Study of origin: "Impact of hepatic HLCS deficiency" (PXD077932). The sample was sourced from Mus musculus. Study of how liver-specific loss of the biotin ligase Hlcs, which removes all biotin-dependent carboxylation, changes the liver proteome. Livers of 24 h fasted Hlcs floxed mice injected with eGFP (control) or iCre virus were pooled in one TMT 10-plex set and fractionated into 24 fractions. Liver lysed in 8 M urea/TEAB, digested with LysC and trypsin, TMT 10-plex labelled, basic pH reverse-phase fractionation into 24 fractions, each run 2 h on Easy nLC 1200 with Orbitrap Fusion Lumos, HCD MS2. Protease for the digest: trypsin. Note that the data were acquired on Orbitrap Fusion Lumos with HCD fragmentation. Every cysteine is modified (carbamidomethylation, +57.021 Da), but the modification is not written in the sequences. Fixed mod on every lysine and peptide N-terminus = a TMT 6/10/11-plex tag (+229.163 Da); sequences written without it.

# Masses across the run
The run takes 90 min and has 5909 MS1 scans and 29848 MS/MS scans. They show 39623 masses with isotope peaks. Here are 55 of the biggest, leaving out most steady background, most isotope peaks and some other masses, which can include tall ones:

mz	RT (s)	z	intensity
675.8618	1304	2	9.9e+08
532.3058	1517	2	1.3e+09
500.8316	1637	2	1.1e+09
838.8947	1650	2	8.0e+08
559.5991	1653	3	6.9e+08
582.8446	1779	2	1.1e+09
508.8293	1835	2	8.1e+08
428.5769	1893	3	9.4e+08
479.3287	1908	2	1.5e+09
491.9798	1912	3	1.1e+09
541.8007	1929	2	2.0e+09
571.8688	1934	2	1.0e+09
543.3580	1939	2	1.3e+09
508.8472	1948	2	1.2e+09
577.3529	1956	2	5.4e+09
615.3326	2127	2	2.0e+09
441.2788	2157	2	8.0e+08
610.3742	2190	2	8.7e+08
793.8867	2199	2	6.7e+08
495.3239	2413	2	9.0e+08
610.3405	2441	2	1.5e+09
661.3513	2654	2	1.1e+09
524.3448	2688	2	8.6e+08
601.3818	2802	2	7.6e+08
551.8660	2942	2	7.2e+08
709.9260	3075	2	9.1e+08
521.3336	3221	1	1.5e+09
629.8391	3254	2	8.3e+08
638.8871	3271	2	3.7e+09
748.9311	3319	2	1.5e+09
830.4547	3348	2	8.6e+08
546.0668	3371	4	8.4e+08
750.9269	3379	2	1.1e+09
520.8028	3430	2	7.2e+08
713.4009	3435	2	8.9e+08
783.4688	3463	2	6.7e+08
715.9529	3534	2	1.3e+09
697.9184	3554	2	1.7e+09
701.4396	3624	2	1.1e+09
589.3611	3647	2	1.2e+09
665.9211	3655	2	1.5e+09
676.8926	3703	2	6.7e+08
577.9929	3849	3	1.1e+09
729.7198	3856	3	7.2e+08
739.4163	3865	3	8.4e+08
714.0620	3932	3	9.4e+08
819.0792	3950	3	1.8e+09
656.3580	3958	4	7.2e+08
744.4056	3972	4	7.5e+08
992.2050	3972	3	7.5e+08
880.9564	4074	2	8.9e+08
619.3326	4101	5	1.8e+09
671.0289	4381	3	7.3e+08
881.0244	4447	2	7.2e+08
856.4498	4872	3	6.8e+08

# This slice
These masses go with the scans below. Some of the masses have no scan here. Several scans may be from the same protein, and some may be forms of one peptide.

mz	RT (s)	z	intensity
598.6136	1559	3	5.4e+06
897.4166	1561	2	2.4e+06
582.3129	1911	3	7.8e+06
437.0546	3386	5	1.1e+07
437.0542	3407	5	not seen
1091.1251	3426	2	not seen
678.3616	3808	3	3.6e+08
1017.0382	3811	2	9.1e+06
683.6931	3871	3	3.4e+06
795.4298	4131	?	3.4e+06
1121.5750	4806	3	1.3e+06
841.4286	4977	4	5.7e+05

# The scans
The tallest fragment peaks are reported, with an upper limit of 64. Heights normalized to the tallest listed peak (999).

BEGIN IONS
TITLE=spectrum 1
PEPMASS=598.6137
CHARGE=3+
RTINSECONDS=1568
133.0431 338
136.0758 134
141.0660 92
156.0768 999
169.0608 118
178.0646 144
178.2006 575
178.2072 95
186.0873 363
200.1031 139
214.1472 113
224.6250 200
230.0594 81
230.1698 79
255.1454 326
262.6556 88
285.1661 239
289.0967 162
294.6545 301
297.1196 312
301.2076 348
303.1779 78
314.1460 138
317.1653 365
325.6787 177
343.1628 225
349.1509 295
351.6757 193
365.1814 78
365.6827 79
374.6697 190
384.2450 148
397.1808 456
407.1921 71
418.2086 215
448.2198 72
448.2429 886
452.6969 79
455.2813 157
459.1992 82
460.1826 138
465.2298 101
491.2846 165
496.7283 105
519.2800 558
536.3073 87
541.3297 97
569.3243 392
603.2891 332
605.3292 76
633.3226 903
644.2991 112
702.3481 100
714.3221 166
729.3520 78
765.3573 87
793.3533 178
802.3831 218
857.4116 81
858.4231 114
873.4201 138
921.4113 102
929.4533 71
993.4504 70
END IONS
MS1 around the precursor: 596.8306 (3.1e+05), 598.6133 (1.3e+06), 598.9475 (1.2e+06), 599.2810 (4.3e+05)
Interpretation: AM(ox)ANCQAAQGQYVH [0.99]
Source protein: Fructose-bisphosphate aldolase B (Aldob, Q91Y97)
Assignments: 156.0768: y(1)+ | 633.3226: b(4)+ | 448.2429: b(2)+ | 519.2800: b(3)+ | 569.3243: b(4)-CH4SO+ | 186.0873: int. AN | 301.2076: b(1)+ | 133.0431: immonium C(cam) | 603.2891: y(5)+ | 255.1454: y(2)+ | 349.1509: int. GQY | 802.3831: y(7)+ | 418.2086: y(3)+ | 793.3533: b(5)+ | 714.3221: y(6)-NH3+ | 491.2846: a(3)+ | 289.0967: int. CQ | 455.2813: b(3)-CH4SO+ | 384.2450: b(2)-CH4SO+ | 200.1031: int. QA | 873.4201: y(8)+ | 314.1460: int. QGQ | 136.0758: immonium Y | 921.4113: b(6)+ | 765.3573: a(5)+ | 857.4116: b(6)-CH4SO+ | 230.1698: tag ion | 729.3520: b(5)-CH4SO+ | 605.3292: a(4)+ | 448.2198: int. GQYV

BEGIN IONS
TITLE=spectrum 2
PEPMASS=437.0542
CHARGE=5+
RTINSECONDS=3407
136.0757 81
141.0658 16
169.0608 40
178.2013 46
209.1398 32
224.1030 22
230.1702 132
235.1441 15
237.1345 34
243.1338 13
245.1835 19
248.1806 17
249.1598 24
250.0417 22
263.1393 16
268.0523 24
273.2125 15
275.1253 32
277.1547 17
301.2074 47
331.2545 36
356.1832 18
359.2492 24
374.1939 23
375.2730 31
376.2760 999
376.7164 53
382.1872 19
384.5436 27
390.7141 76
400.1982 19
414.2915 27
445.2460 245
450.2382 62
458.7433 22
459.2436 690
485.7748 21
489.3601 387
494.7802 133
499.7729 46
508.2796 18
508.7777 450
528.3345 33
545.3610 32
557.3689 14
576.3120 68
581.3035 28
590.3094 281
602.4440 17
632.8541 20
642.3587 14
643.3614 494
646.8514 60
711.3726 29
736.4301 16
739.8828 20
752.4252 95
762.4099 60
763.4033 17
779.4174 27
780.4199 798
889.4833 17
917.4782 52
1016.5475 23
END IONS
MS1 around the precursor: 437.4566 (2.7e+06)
Interpretation: ALNDHHVYLEGTLLK [0.99]
Source protein: Fructose-bisphosphate aldolase B (Aldob, Q91Y97)
Assignments: 376.2760: y(1)+ | 780.4199: b(5)+ | 459.2436: b(6)++ | 643.3614: b(4)+ | 508.7777: b(7)++ | 489.3601: y(2)+ | 590.3094: b(8)++ | 230.1702: tag ion | 752.4252: a(5)+ | 136.0757: immonium Y | 390.7141: b(5)++ | 450.2382: b(6)-H2O++ | 762.4099: b(5)-H2O+ | 646.8514: b(9)++ | 917.4782: b(6)+ | 301.2074: b(1)+ | 499.7729: b(7)-H2O++ | 237.1345: int. HV | 528.3345: b(3)+ | 275.1253: int. HH | 209.1398: int. HV-CO | 711.3726: b(10)++ | 581.3035: b(8)-H2O++ | 414.2915: b(2)+ | 359.2492: y(1)-NH3+ | 249.1598: int. YL-CO | 374.1939: int. HHV | 1016.5475: b(7)+ | 739.8828: b(11)++ | 245.1835: y(2)++ | 400.1982: int. HVY | 602.4440: y(3)+ | 889.4833: a(6)+ | 277.1547: int. YL | 263.1393: int. VY | 235.1441: int. VY-CO | 273.2125: a(1)+ | 243.1338: int. LE

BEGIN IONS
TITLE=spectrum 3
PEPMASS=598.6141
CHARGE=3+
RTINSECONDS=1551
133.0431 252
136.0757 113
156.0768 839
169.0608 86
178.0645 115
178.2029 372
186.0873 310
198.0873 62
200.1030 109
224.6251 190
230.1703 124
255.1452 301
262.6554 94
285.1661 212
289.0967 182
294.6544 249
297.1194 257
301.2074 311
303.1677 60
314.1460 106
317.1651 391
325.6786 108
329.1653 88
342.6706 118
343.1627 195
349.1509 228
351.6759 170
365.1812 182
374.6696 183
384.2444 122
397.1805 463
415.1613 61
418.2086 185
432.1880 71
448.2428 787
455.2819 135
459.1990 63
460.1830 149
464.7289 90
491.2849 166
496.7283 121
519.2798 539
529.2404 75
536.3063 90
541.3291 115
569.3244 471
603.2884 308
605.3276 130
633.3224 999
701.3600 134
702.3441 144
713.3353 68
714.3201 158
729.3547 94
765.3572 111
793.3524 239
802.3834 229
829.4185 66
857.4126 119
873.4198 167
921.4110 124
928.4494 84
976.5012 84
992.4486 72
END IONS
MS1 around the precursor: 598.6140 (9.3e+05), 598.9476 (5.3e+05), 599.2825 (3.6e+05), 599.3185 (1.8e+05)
The same precursor as scan 1 and at about the same time. Recurring here: scan 1's b(5)+, b(6)+, y(1)+, y(2)+, y(3)+, y(5)+, y(7)+ and y(8)+.
Interpretation: AM(ox)ANCQAAQGQYVH [0.99]
Source protein: Fructose-bisphosphate aldolase B (Aldob, Q91Y97)
Assignments: 633.3224: b(4)+ | 156.0768: y(1)+ | 448.2428: b(2)+ | 519.2798: b(3)+ | 569.3244: b(4)-CH4SO+ | 301.2074: b(1)+ | 186.0873: int. AN | 603.2884: y(5)+ | 255.1452: y(2)+ | 133.0431: immonium C(cam) | 793.3524: b(5)+ | 802.3834: y(7)+ | 349.1509: int. GQY | 418.2086: y(3)+ | 289.0967: int. CQ | 873.4198: y(8)+ | 491.2849: a(3)+ | 714.3201: y(6)-NH3+ | 455.2819: b(3)-CH4SO+ | 605.3276: a(4)+ | 230.1703: tag ion | 921.4110: b(6)+ | 384.2444: b(2)-CH4SO+ | 857.4126: b(6)-CH4SO+ | 136.0757: immonium Y | 765.3572: a(5)+ | 200.1030: int. QA | 314.1460: int. QGQ | 729.3547: b(5)-CH4SO+ | 928.4494: b(7)-CH4SO+ | 529.2404: y(4)-NH3+ | 992.4486: b(7)+

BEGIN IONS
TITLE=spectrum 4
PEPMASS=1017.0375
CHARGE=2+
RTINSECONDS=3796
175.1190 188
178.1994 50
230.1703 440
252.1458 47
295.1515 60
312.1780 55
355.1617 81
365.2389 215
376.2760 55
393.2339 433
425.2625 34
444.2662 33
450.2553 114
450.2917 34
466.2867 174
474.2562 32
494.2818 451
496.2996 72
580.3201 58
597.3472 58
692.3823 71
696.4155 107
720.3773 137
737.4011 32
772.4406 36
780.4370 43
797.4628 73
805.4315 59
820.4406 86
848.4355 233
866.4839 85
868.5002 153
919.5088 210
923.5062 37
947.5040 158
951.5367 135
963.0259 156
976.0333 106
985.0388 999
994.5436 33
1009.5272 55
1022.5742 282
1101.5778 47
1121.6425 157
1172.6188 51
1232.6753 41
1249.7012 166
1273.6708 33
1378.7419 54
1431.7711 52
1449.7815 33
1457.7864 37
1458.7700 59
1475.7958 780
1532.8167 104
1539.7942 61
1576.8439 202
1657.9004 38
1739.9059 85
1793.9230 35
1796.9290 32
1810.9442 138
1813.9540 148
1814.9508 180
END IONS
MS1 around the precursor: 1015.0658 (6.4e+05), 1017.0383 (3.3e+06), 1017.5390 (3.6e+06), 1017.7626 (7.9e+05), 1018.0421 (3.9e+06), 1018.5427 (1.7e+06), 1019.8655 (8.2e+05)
Interpretation: YTPEQVAM(ox)ATVTALHR [0.99]
Source protein: Fructose-bisphosphate aldolase B (Aldob, Q91Y97)
Assignments: 985.0388: parent-CH4SO++ | 1475.7958: y(14)-CH4SO+ | 494.2818: b(2)+ | 230.1703: tag ion | 393.2339: b(1)+ | 1022.5742: y(10)-CH4SO+ | 848.4355: b(5)+ | 365.2389: a(1)+ | 919.5088: a(6)+ | 1576.8439: y(15)-CH4SO+ | 175.1190: y(1)+ | 466.2867: a(2)+ | 1249.7012: y(12)-CH4SO+ | 947.5040: b(6)+ | 1121.6425: y(11)-CH4SO+ | 868.5002: y(8)+ | 720.3773: b(4)+ | 951.5367: y(9)-CH4SO+ | 696.4155: y(6)+ | 820.4406: a(5)+ | 355.1617: int. PEQ | 797.4628: y(7)+ | 496.2996: y(4)+ | 692.3823: a(4)+ | 1539.7942: y(14)+ | 295.1515: y(2)-NH3+ | 580.3201: y(5)-NH3+ | 597.3472: y(5)+ | 312.1780: y(2)+ | 1378.7419: y(13)-CH4SO+ | 1172.6188: b(9)-CH4SO+ | 1101.5778: b(8)-CH4SO+ | 780.4370: y(7)-NH3+ | 1657.9004: b(14)-CH4SO+ | 425.2625: y(3)+ | 1273.6708: b(10)-CH4SO+

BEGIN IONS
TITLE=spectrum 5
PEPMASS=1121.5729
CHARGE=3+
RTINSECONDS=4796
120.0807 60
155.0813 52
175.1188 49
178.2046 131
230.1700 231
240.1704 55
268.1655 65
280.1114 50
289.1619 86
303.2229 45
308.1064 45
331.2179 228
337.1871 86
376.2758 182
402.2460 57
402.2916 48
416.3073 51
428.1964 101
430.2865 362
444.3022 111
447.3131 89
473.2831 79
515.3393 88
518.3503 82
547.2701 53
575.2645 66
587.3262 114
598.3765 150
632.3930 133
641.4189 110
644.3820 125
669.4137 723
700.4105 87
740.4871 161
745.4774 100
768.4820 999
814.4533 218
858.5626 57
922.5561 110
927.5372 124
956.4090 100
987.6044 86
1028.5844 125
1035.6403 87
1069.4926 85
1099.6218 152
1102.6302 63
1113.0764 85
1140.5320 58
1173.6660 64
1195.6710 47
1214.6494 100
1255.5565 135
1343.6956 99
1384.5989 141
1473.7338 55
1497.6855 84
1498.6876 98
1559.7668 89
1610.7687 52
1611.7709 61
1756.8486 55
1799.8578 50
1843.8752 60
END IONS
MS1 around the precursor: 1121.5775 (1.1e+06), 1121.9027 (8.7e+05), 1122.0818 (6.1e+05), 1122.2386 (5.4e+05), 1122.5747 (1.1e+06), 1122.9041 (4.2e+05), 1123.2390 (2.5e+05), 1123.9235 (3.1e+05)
Interpretation: TVPAAVPGICFLSGGM(ox)SEEDATLNLNAINR [0.99]
Source protein: Fructose-bisphosphate aldolase B (Aldob, Q91Y97)
Assignments: 768.4820: b(6)+ | 669.4137: b(5)+ | 430.2865: b(2)+ | 230.1700: tag ion | 331.2179: b(1)+ | 814.4533: y(7)+ | 740.4871: a(6)+ | 1099.6218: y(10)+ | 598.3765: b(4)+ | 1028.5844: y(9)+ | 927.5372: y(8)+ | 587.3262: y(5)+ | 922.5561: b(8)+ | 641.4189: a(5)+ | 428.1964: int. PGIC | 1214.6494: y(11)+ | 1343.6956: y(12)+ | 1559.7668: y(14)+ | 1035.6403: b(9)+ | 700.4105: y(6)+ | 289.1619: y(2)+ | 473.2831: y(4)+ | 575.2645: int. PGICF | 268.1655: int. VPA | 1843.8752: y(18)-CH4SO+ | 120.0807: immonium F | 402.2460: y(3)+ | 1756.8486: y(17)-CH4SO+ | 155.0813: int. PG | 280.1114: int. CF-CO | 175.1188: y(1)+ | 402.2916: a(2)+ | 1195.6710: b(10)+ | 308.1064: int. CF | 303.2229: a(1)+

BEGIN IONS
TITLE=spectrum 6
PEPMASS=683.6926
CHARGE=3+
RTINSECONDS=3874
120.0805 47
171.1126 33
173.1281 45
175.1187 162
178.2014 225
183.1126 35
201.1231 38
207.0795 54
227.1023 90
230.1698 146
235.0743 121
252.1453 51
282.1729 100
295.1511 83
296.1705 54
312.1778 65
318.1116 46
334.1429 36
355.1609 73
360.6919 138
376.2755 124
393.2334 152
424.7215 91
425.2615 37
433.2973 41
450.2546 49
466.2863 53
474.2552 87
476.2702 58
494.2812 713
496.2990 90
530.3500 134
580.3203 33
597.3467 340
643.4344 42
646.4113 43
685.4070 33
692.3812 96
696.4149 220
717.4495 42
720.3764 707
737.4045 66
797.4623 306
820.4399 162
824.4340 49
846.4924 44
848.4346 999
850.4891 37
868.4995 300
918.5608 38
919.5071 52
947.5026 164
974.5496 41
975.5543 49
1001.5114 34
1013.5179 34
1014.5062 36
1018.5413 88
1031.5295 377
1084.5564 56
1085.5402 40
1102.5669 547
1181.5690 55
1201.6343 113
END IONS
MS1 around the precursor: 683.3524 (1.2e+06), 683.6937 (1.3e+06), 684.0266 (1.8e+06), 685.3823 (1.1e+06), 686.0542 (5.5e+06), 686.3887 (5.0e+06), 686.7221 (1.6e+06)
Compared with scan 4, this peptide measures about 16.00 Da heavier. Shared peaks include that scan's y(1)+, y(2)+, y(3)+, y(4)+, y(5)+, y(6)+, y(7)+ and y(8)+.
Interpretation: YTPEQVAM(diox)ATVTALHR [0.90]
Source protein: Fructose-bisphosphate aldolase B (Aldob, Q91Y97)
Assignments: 848.4346: b(5)+ | 494.2812: b(2)+ | 720.3764: b(4)+ | 1102.5669: y(10)+ | 1031.5295: y(9)+ | 597.3467: y(5)+ | 797.4623: y(7)+ | 868.4995: y(8)+ | 696.4149: y(6)+ | 947.5026: b(6)+ | 175.1187: y(1)+ | 820.4399: a(5)+ | 393.2334: b(1)+ | 230.1698: tag ion | 235.0743: int. AM(diox) | 1201.6343: y(11)+ | 692.3812: a(4)+ | 496.2990: y(4)+ | 227.1023: int. PE | 1018.5413: b(7)+ | 295.1511: y(2)-NH3+ | 355.1609: int. PEQ | 312.1778: y(2)+ | 476.2702: b(2)-H2O+ | 1084.5564: y(10)-H2O+ | 1181.5690: b(8)+ | 207.0795: int. AM(diox)-CO | 466.2863: a(2)+ | 919.5071: a(6)+ | 173.1281: int. TV-CO | 1085.5402: y(10)-NH3+ | 201.1231: int. TV | 850.4891: y(8)-H2O+ | 425.2615: y(3)+ | 1014.5062: y(9)-NH3+ | 334.1429: int. VAM(diox) | 183.1126: int. TV-H2O | 1013.5179: y(9)-H2O+ | 1001.5114: b(7)-NH3+ | 171.1126: int. VA | 580.3203: y(5)-NH3+

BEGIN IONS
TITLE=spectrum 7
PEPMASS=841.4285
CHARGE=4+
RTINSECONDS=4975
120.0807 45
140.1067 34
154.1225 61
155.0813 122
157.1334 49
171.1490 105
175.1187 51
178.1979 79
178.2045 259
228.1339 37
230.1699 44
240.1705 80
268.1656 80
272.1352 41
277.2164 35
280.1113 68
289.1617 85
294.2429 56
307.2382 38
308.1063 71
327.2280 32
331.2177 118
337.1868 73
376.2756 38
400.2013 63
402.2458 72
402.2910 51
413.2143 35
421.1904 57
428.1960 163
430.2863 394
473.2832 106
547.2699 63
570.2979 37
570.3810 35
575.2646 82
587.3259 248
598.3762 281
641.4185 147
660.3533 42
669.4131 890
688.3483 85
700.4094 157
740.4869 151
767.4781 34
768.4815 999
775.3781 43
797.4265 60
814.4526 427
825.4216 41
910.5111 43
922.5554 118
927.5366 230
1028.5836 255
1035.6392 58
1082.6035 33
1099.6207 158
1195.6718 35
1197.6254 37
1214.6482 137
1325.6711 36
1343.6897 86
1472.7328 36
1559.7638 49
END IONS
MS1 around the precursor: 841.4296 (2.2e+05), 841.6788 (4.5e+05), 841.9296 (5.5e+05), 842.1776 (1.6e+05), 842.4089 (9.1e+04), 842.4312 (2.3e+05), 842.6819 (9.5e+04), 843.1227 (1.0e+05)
Same neutral mass as scan 5, at another charge, but 3 min later. Shared peaks include scan 5's y(6)+, y(7)+, y(8)+, y(9)+, y(10)+, y(11)+, y(12)+ and y(14)+.
Interpretation: TVPAAVPGICFLSGGM(ox)SEEDATLNLNAINR [0.99]
Source protein: Fructose-bisphosphate aldolase B (Aldob, Q91Y97)
Assignments: 768.4815: b(6)+ | 669.4131: b(5)+ | 814.4526: y(7)+ | 430.2863: b(2)+ | 598.3762: b(4)+ | 1028.5836: y(9)+ | 587.3259: y(5)+ | 927.5366: y(8)+ | 428.1960: int. PGIC | 1099.6207: y(10)+ | 700.4094: y(6)+ | 740.4869: a(6)+ | 641.4185: a(5)+ | 1214.6482: y(11)+ | 155.0813: int. PG | 922.5554: b(8)+ | 331.2177: b(1)+ | 473.2832: y(4)+ | 1343.6897: y(12)+ | 688.3483: int. PGICFL | 289.1617: y(2)+ | 575.2646: int. PGICF | 268.1656: int. VPA | 402.2458: y(3)+ | 308.1063: int. CF | 280.1113: int. CF-CO | 797.4265: y(7)-NH3+ | 1035.6392: b(9)+ | 421.1904: int. ICF | 175.1187: y(1)+ | 402.2910: a(2)+ | 1559.7638: y(14)+ | 120.0807: immonium F | 230.1699: tag ion | 910.5111: y(8)-NH3+ | 272.1352: y(2)-NH3+ | 570.2979: y(5)-NH3+ | 1197.6254: y(11)-NH3+ | 228.1339: int. LN | 1325.6711: y(12)-H2O+ | 1472.7328: y(13)+ | 570.3810: a(4)+ | 1195.6718: b(10)+ | 413.2143: int. NLNA | 1082.6035: y(10)-NH3+

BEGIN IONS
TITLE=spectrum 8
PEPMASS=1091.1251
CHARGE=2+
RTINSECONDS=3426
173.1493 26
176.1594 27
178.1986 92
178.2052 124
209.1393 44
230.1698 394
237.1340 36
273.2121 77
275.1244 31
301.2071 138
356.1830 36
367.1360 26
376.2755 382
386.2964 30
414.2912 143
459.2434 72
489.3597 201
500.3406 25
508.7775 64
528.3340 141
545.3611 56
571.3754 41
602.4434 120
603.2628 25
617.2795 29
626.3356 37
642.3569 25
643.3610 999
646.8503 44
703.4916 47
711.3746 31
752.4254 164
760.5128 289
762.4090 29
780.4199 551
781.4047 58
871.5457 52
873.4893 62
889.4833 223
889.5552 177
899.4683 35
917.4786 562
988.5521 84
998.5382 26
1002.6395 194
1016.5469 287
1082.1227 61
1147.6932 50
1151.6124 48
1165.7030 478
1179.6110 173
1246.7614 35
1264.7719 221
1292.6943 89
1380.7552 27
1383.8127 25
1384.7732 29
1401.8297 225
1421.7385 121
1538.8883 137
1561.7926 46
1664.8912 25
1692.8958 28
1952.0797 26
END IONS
The same neutral mass as scan 2, at another charge and at about the same time. The peaks in common include that scan's b(6)+, b(7)+, b(7)++, b(9)++, b(10)++, y(1)+, y(2)+ and y(3)+.
Interpretation: ALNDHHVYLEGTLLK [0.99]
Source protein: Fructose-bisphosphate aldolase B (Aldob, Q91Y97)
Assignments: 643.3610: b(4)+ | 917.4786: b(6)+ | 780.4199: b(5)+ | 1165.7030: y(8)+ | 230.1698: tag ion | 376.2755: y(1)+ | 760.5128: y(5)+ | 1016.5469: b(7)+ | 1401.8297: y(10)+ | 889.4833: a(6)+ | 1264.7719: y(9)+ | 489.3597: y(2)+ | 1002.6395: y(7)+ | 889.5552: y(6)+ | 1179.6110: b(8)+ | 752.4254: a(5)+ | 414.2912: b(2)+ | 528.3340: b(3)+ | 301.2071: b(1)+ | 1538.8883: y(11)+ | 1421.7385: b(10)+ | 602.4434: y(3)+ | 1292.6943: b(9)+ | 988.5521: a(7)+ | 273.2121: a(1)+ | 508.7775: b(7)++ | 1082.1227: parent-H2O++ | 781.4047: b(12)-H2O++ | 871.5457: y(6)-H2O+ | 1147.6932: y(8)-H2O+ | 1151.6124: a(8)+ | 703.4916: y(4)+ | 1561.7926: b(12)-H2O+ | 209.1393: int. HV-CO | 646.8503: b(9)++ | 626.3356: b(4)-NH3+ | 237.1340: int. HV | 899.4683: b(6)-H2O+ | 1246.7614: y(9)-H2O+ | 275.1244: int. HH | 711.3746: b(10)++ | 386.2964: a(2)+ | 762.4090: b(5)-H2O+ | 1692.8958: b(13)+ | 998.5382: b(7)-H2O+ | 367.1360: int. NDH | 1383.8127: y(10)-H2O+ | 1664.8912: a(13)+ | 500.3406: a(3)+

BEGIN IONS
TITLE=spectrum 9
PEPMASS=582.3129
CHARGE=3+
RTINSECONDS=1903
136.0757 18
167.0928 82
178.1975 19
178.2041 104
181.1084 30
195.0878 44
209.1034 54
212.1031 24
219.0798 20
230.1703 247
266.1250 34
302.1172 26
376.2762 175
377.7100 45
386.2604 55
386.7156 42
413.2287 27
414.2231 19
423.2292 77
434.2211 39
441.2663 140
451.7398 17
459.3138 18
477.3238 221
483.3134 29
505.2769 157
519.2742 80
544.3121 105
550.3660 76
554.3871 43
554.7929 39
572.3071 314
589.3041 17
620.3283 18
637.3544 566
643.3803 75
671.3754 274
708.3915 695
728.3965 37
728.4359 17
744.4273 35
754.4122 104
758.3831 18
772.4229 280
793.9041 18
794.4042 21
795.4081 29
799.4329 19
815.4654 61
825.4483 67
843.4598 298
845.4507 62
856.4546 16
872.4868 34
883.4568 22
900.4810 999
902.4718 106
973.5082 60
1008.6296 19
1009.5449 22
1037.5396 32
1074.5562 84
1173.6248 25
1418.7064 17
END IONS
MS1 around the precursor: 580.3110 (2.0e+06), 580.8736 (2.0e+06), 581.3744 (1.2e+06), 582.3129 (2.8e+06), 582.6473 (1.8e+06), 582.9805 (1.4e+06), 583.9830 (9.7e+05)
Interpretation: PNMVTAGHACTK [0.99]
Source protein: Fructose-bisphosphate aldolase B (Aldob, Q91Y97)
Assignments: 900.4810: b(7)+ | 708.3915: y(4)+ | 637.3544: y(3)+ | 572.3071: b(3)+ | 843.4598: b(6)+ | 772.4229: b(5)+ | 671.3754: b(4)+ | 230.1703: tag ion | 477.3238: y(2)+ | 376.2762: y(1)+ | 441.2663: b(2)+ | 902.4718: y(6)+ | 544.3121: a(3)+ | 754.4122: b(5)-H2O+ | 1074.5562: y(8)+ | 167.0928: int. GH-CO | 519.2742: b(8)++ | 423.2292: y(5)++ | 643.3803: a(4)+ | 825.4483: b(6)-H2O+ | 845.4507: y(5)+ | 815.4654: a(6)+ | 973.5082: y(7)+ | 209.1034: int. HA | 195.0878: int. GH | 554.7929: b(9)++ | 744.4273: a(5)+ | 872.4868: a(7)+ | 266.1250: int. AGH | 1037.5396: b(8)+ | 181.1084: int. HA-CO | 1173.6248: y(9)+ | 1009.5449: a(8)+ | 883.4568: b(7)-NH3+ | 414.2231: y(5)-H2O++ | 459.3138: y(2)-H2O+ | 620.3283: y(3)-NH3+ | 451.7398: y(6)++ | 1418.7064: y(11)+

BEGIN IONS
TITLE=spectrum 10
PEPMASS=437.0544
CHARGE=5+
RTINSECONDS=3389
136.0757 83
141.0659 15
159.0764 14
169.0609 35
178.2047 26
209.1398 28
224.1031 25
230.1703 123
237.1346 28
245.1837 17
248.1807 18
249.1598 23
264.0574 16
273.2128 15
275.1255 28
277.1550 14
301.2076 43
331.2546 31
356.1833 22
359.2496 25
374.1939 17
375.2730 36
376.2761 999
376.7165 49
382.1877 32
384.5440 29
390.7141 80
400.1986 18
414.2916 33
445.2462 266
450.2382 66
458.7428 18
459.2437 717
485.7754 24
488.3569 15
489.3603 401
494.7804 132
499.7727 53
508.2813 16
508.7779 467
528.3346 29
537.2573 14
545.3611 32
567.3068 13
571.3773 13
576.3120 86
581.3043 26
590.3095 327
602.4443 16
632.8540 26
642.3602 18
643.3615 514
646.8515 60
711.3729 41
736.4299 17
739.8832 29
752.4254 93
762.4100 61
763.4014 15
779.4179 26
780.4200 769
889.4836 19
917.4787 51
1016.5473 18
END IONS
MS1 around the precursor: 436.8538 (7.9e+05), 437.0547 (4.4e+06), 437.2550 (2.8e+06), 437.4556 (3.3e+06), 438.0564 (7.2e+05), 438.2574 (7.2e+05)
Same neutral mass as scan 8, in a different charge state. Recurring here: scan 8's b(6)+, b(7)+, b(7)++, b(9)++, b(10)++, y(1)+, y(2)+ and y(3)+.
Interpretation: ALNDHHVYLEGTLLK [0.99]
Source protein: Fructose-bisphosphate aldolase B (Aldob, Q91Y97)
Assignments: 376.2761: y(1)+ | 780.4200: b(5)+ | 459.2437: b(6)++ | 643.3615: b(4)+ | 508.7779: b(7)++ | 489.3603: y(2)+ | 590.3095: b(8)++ | 230.1703: tag ion | 752.4254: a(5)+ | 136.0757: immonium Y | 390.7141: b(5)++ | 450.2382: b(6)-H2O++ | 762.4100: b(5)-H2O+ | 646.8515: b(9)++ | 499.7727: b(7)-H2O++ | 917.4787: b(6)+ | 301.2076: b(1)+ | 711.3729: b(10)++ | 414.2916: b(2)+ | 528.3346: b(3)+ | 739.8832: b(11)++ | 209.1398: int. HV-CO | 237.1346: int. HV | 275.1255: int. HH | 581.3043: b(8)-H2O++ | 359.2496: y(1)-NH3+ | 249.1598: int. YL-CO | 889.4836: a(6)+ | 400.1986: int. HVY | 1016.5473: b(7)+ | 245.1837: y(2)++ | 374.1939: int. HHV | 602.4443: y(3)+ | 763.4014: b(5)-NH3+ | 273.2128: a(1)+ | 141.0659: int. GT-H2O | 277.1550: int. YL | 537.2573: int. HHVY | 159.0764: int. GT

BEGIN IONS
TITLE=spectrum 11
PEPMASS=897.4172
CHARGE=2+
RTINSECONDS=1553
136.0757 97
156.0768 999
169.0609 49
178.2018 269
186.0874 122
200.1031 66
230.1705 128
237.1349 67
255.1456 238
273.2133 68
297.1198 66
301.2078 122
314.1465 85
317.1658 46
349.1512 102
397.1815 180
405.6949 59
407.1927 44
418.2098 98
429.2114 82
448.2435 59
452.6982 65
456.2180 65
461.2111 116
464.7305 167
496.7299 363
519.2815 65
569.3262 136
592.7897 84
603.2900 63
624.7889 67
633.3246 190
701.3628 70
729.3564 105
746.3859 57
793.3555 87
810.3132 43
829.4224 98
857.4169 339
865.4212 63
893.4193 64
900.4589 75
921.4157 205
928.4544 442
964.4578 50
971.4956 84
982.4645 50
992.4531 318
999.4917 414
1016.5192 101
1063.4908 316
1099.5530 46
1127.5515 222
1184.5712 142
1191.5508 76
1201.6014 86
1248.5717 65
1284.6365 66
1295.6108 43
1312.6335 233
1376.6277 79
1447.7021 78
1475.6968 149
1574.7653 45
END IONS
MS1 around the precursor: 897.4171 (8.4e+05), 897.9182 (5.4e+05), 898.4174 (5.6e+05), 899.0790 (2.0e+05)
Same neutral mass as scan 1, in a different charge state and at about the same time. The peaks in common include scan 1's b(3)+, b(4)+, b(5)+, b(6)+, y(1)+, y(2)+, y(3)+ and y(5)+.
Interpretation: AM(ox)ANCQAAQGQYVH [0.99]
Source protein: Fructose-bisphosphate aldolase B (Aldob, Q91Y97)
Assignments: 156.0768: y(1)+ | 928.4544: b(7)-CH4SO+ | 999.4917: b(8)-CH4SO+ | 857.4169: b(6)-CH4SO+ | 992.4531: b(7)+ | 1063.4908: b(8)+ | 255.1456: y(2)+ | 1312.6335: b(11)-CH4SO+ | 1127.5515: b(9)-CH4SO+ | 921.4157: b(6)+ | 633.3246: b(4)+ | 1475.6968: b(12)-CH4SO+ | 1184.5712: b(10)-CH4SO+ | 569.3262: b(4)-CH4SO+ | 230.1705: tag ion | 301.2078: b(1)+ | 729.3564: b(5)-CH4SO+ | 349.1512: int. GQY | 418.2098: y(3)+ | 136.0757: immonium Y | 793.3555: b(5)+ | 314.1465: int. QGQ | 1376.6277: b(11)+ | 1191.5508: b(9)+ | 273.2133: a(1)+ | 237.1349: y(2)-H2O+ | 1248.5717: b(10)+ | 519.2815: b(3)+ | 893.4193: a(6)+ | 865.4212: parent-CH4SO++ | 603.2900: y(5)+ | 448.2435: b(2)+ | 964.4578: a(7)+ | 1574.7653: b(13)-CH4SO+

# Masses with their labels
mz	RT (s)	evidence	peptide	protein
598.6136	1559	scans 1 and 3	AM(ox)ANCQAAQGQYVH	Aldob
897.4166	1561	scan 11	AM(ox)ANCQAAQGQYVH	Aldob
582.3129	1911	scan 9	PNMVTAGHACTK	Aldob
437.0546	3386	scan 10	ALNDHHVYLEGTLLK	Aldob
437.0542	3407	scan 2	ALNDHHVYLEGTLLK	Aldob
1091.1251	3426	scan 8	ALNDHHVYLEGTLLK	Aldob
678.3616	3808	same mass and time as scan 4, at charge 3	YTPEQVAM(ox)ATVTALHR	Aldob
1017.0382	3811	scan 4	YTPEQVAM(ox)ATVTALHR	Aldob
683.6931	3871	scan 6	YTPEQVAM(diox)ATVTALHR	Aldob
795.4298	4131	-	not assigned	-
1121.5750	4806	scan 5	TVPAAVPGICFLSGGM(ox)SEEDATLNLNAINR	Aldob
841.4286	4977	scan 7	TVPAAVPGICFLSGGM(ox)SEEDATLNLNAINR	Aldob

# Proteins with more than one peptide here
- Scans 1, 2, 3, 4, 5, 6, 7, 8, 9, 10 and 11: 5 peptides of Fructose-bisphosphate aldolase B (Aldob, Q91Y97). These scans cover residues 216-242, 244-289 and 332-345 of its 364 residues.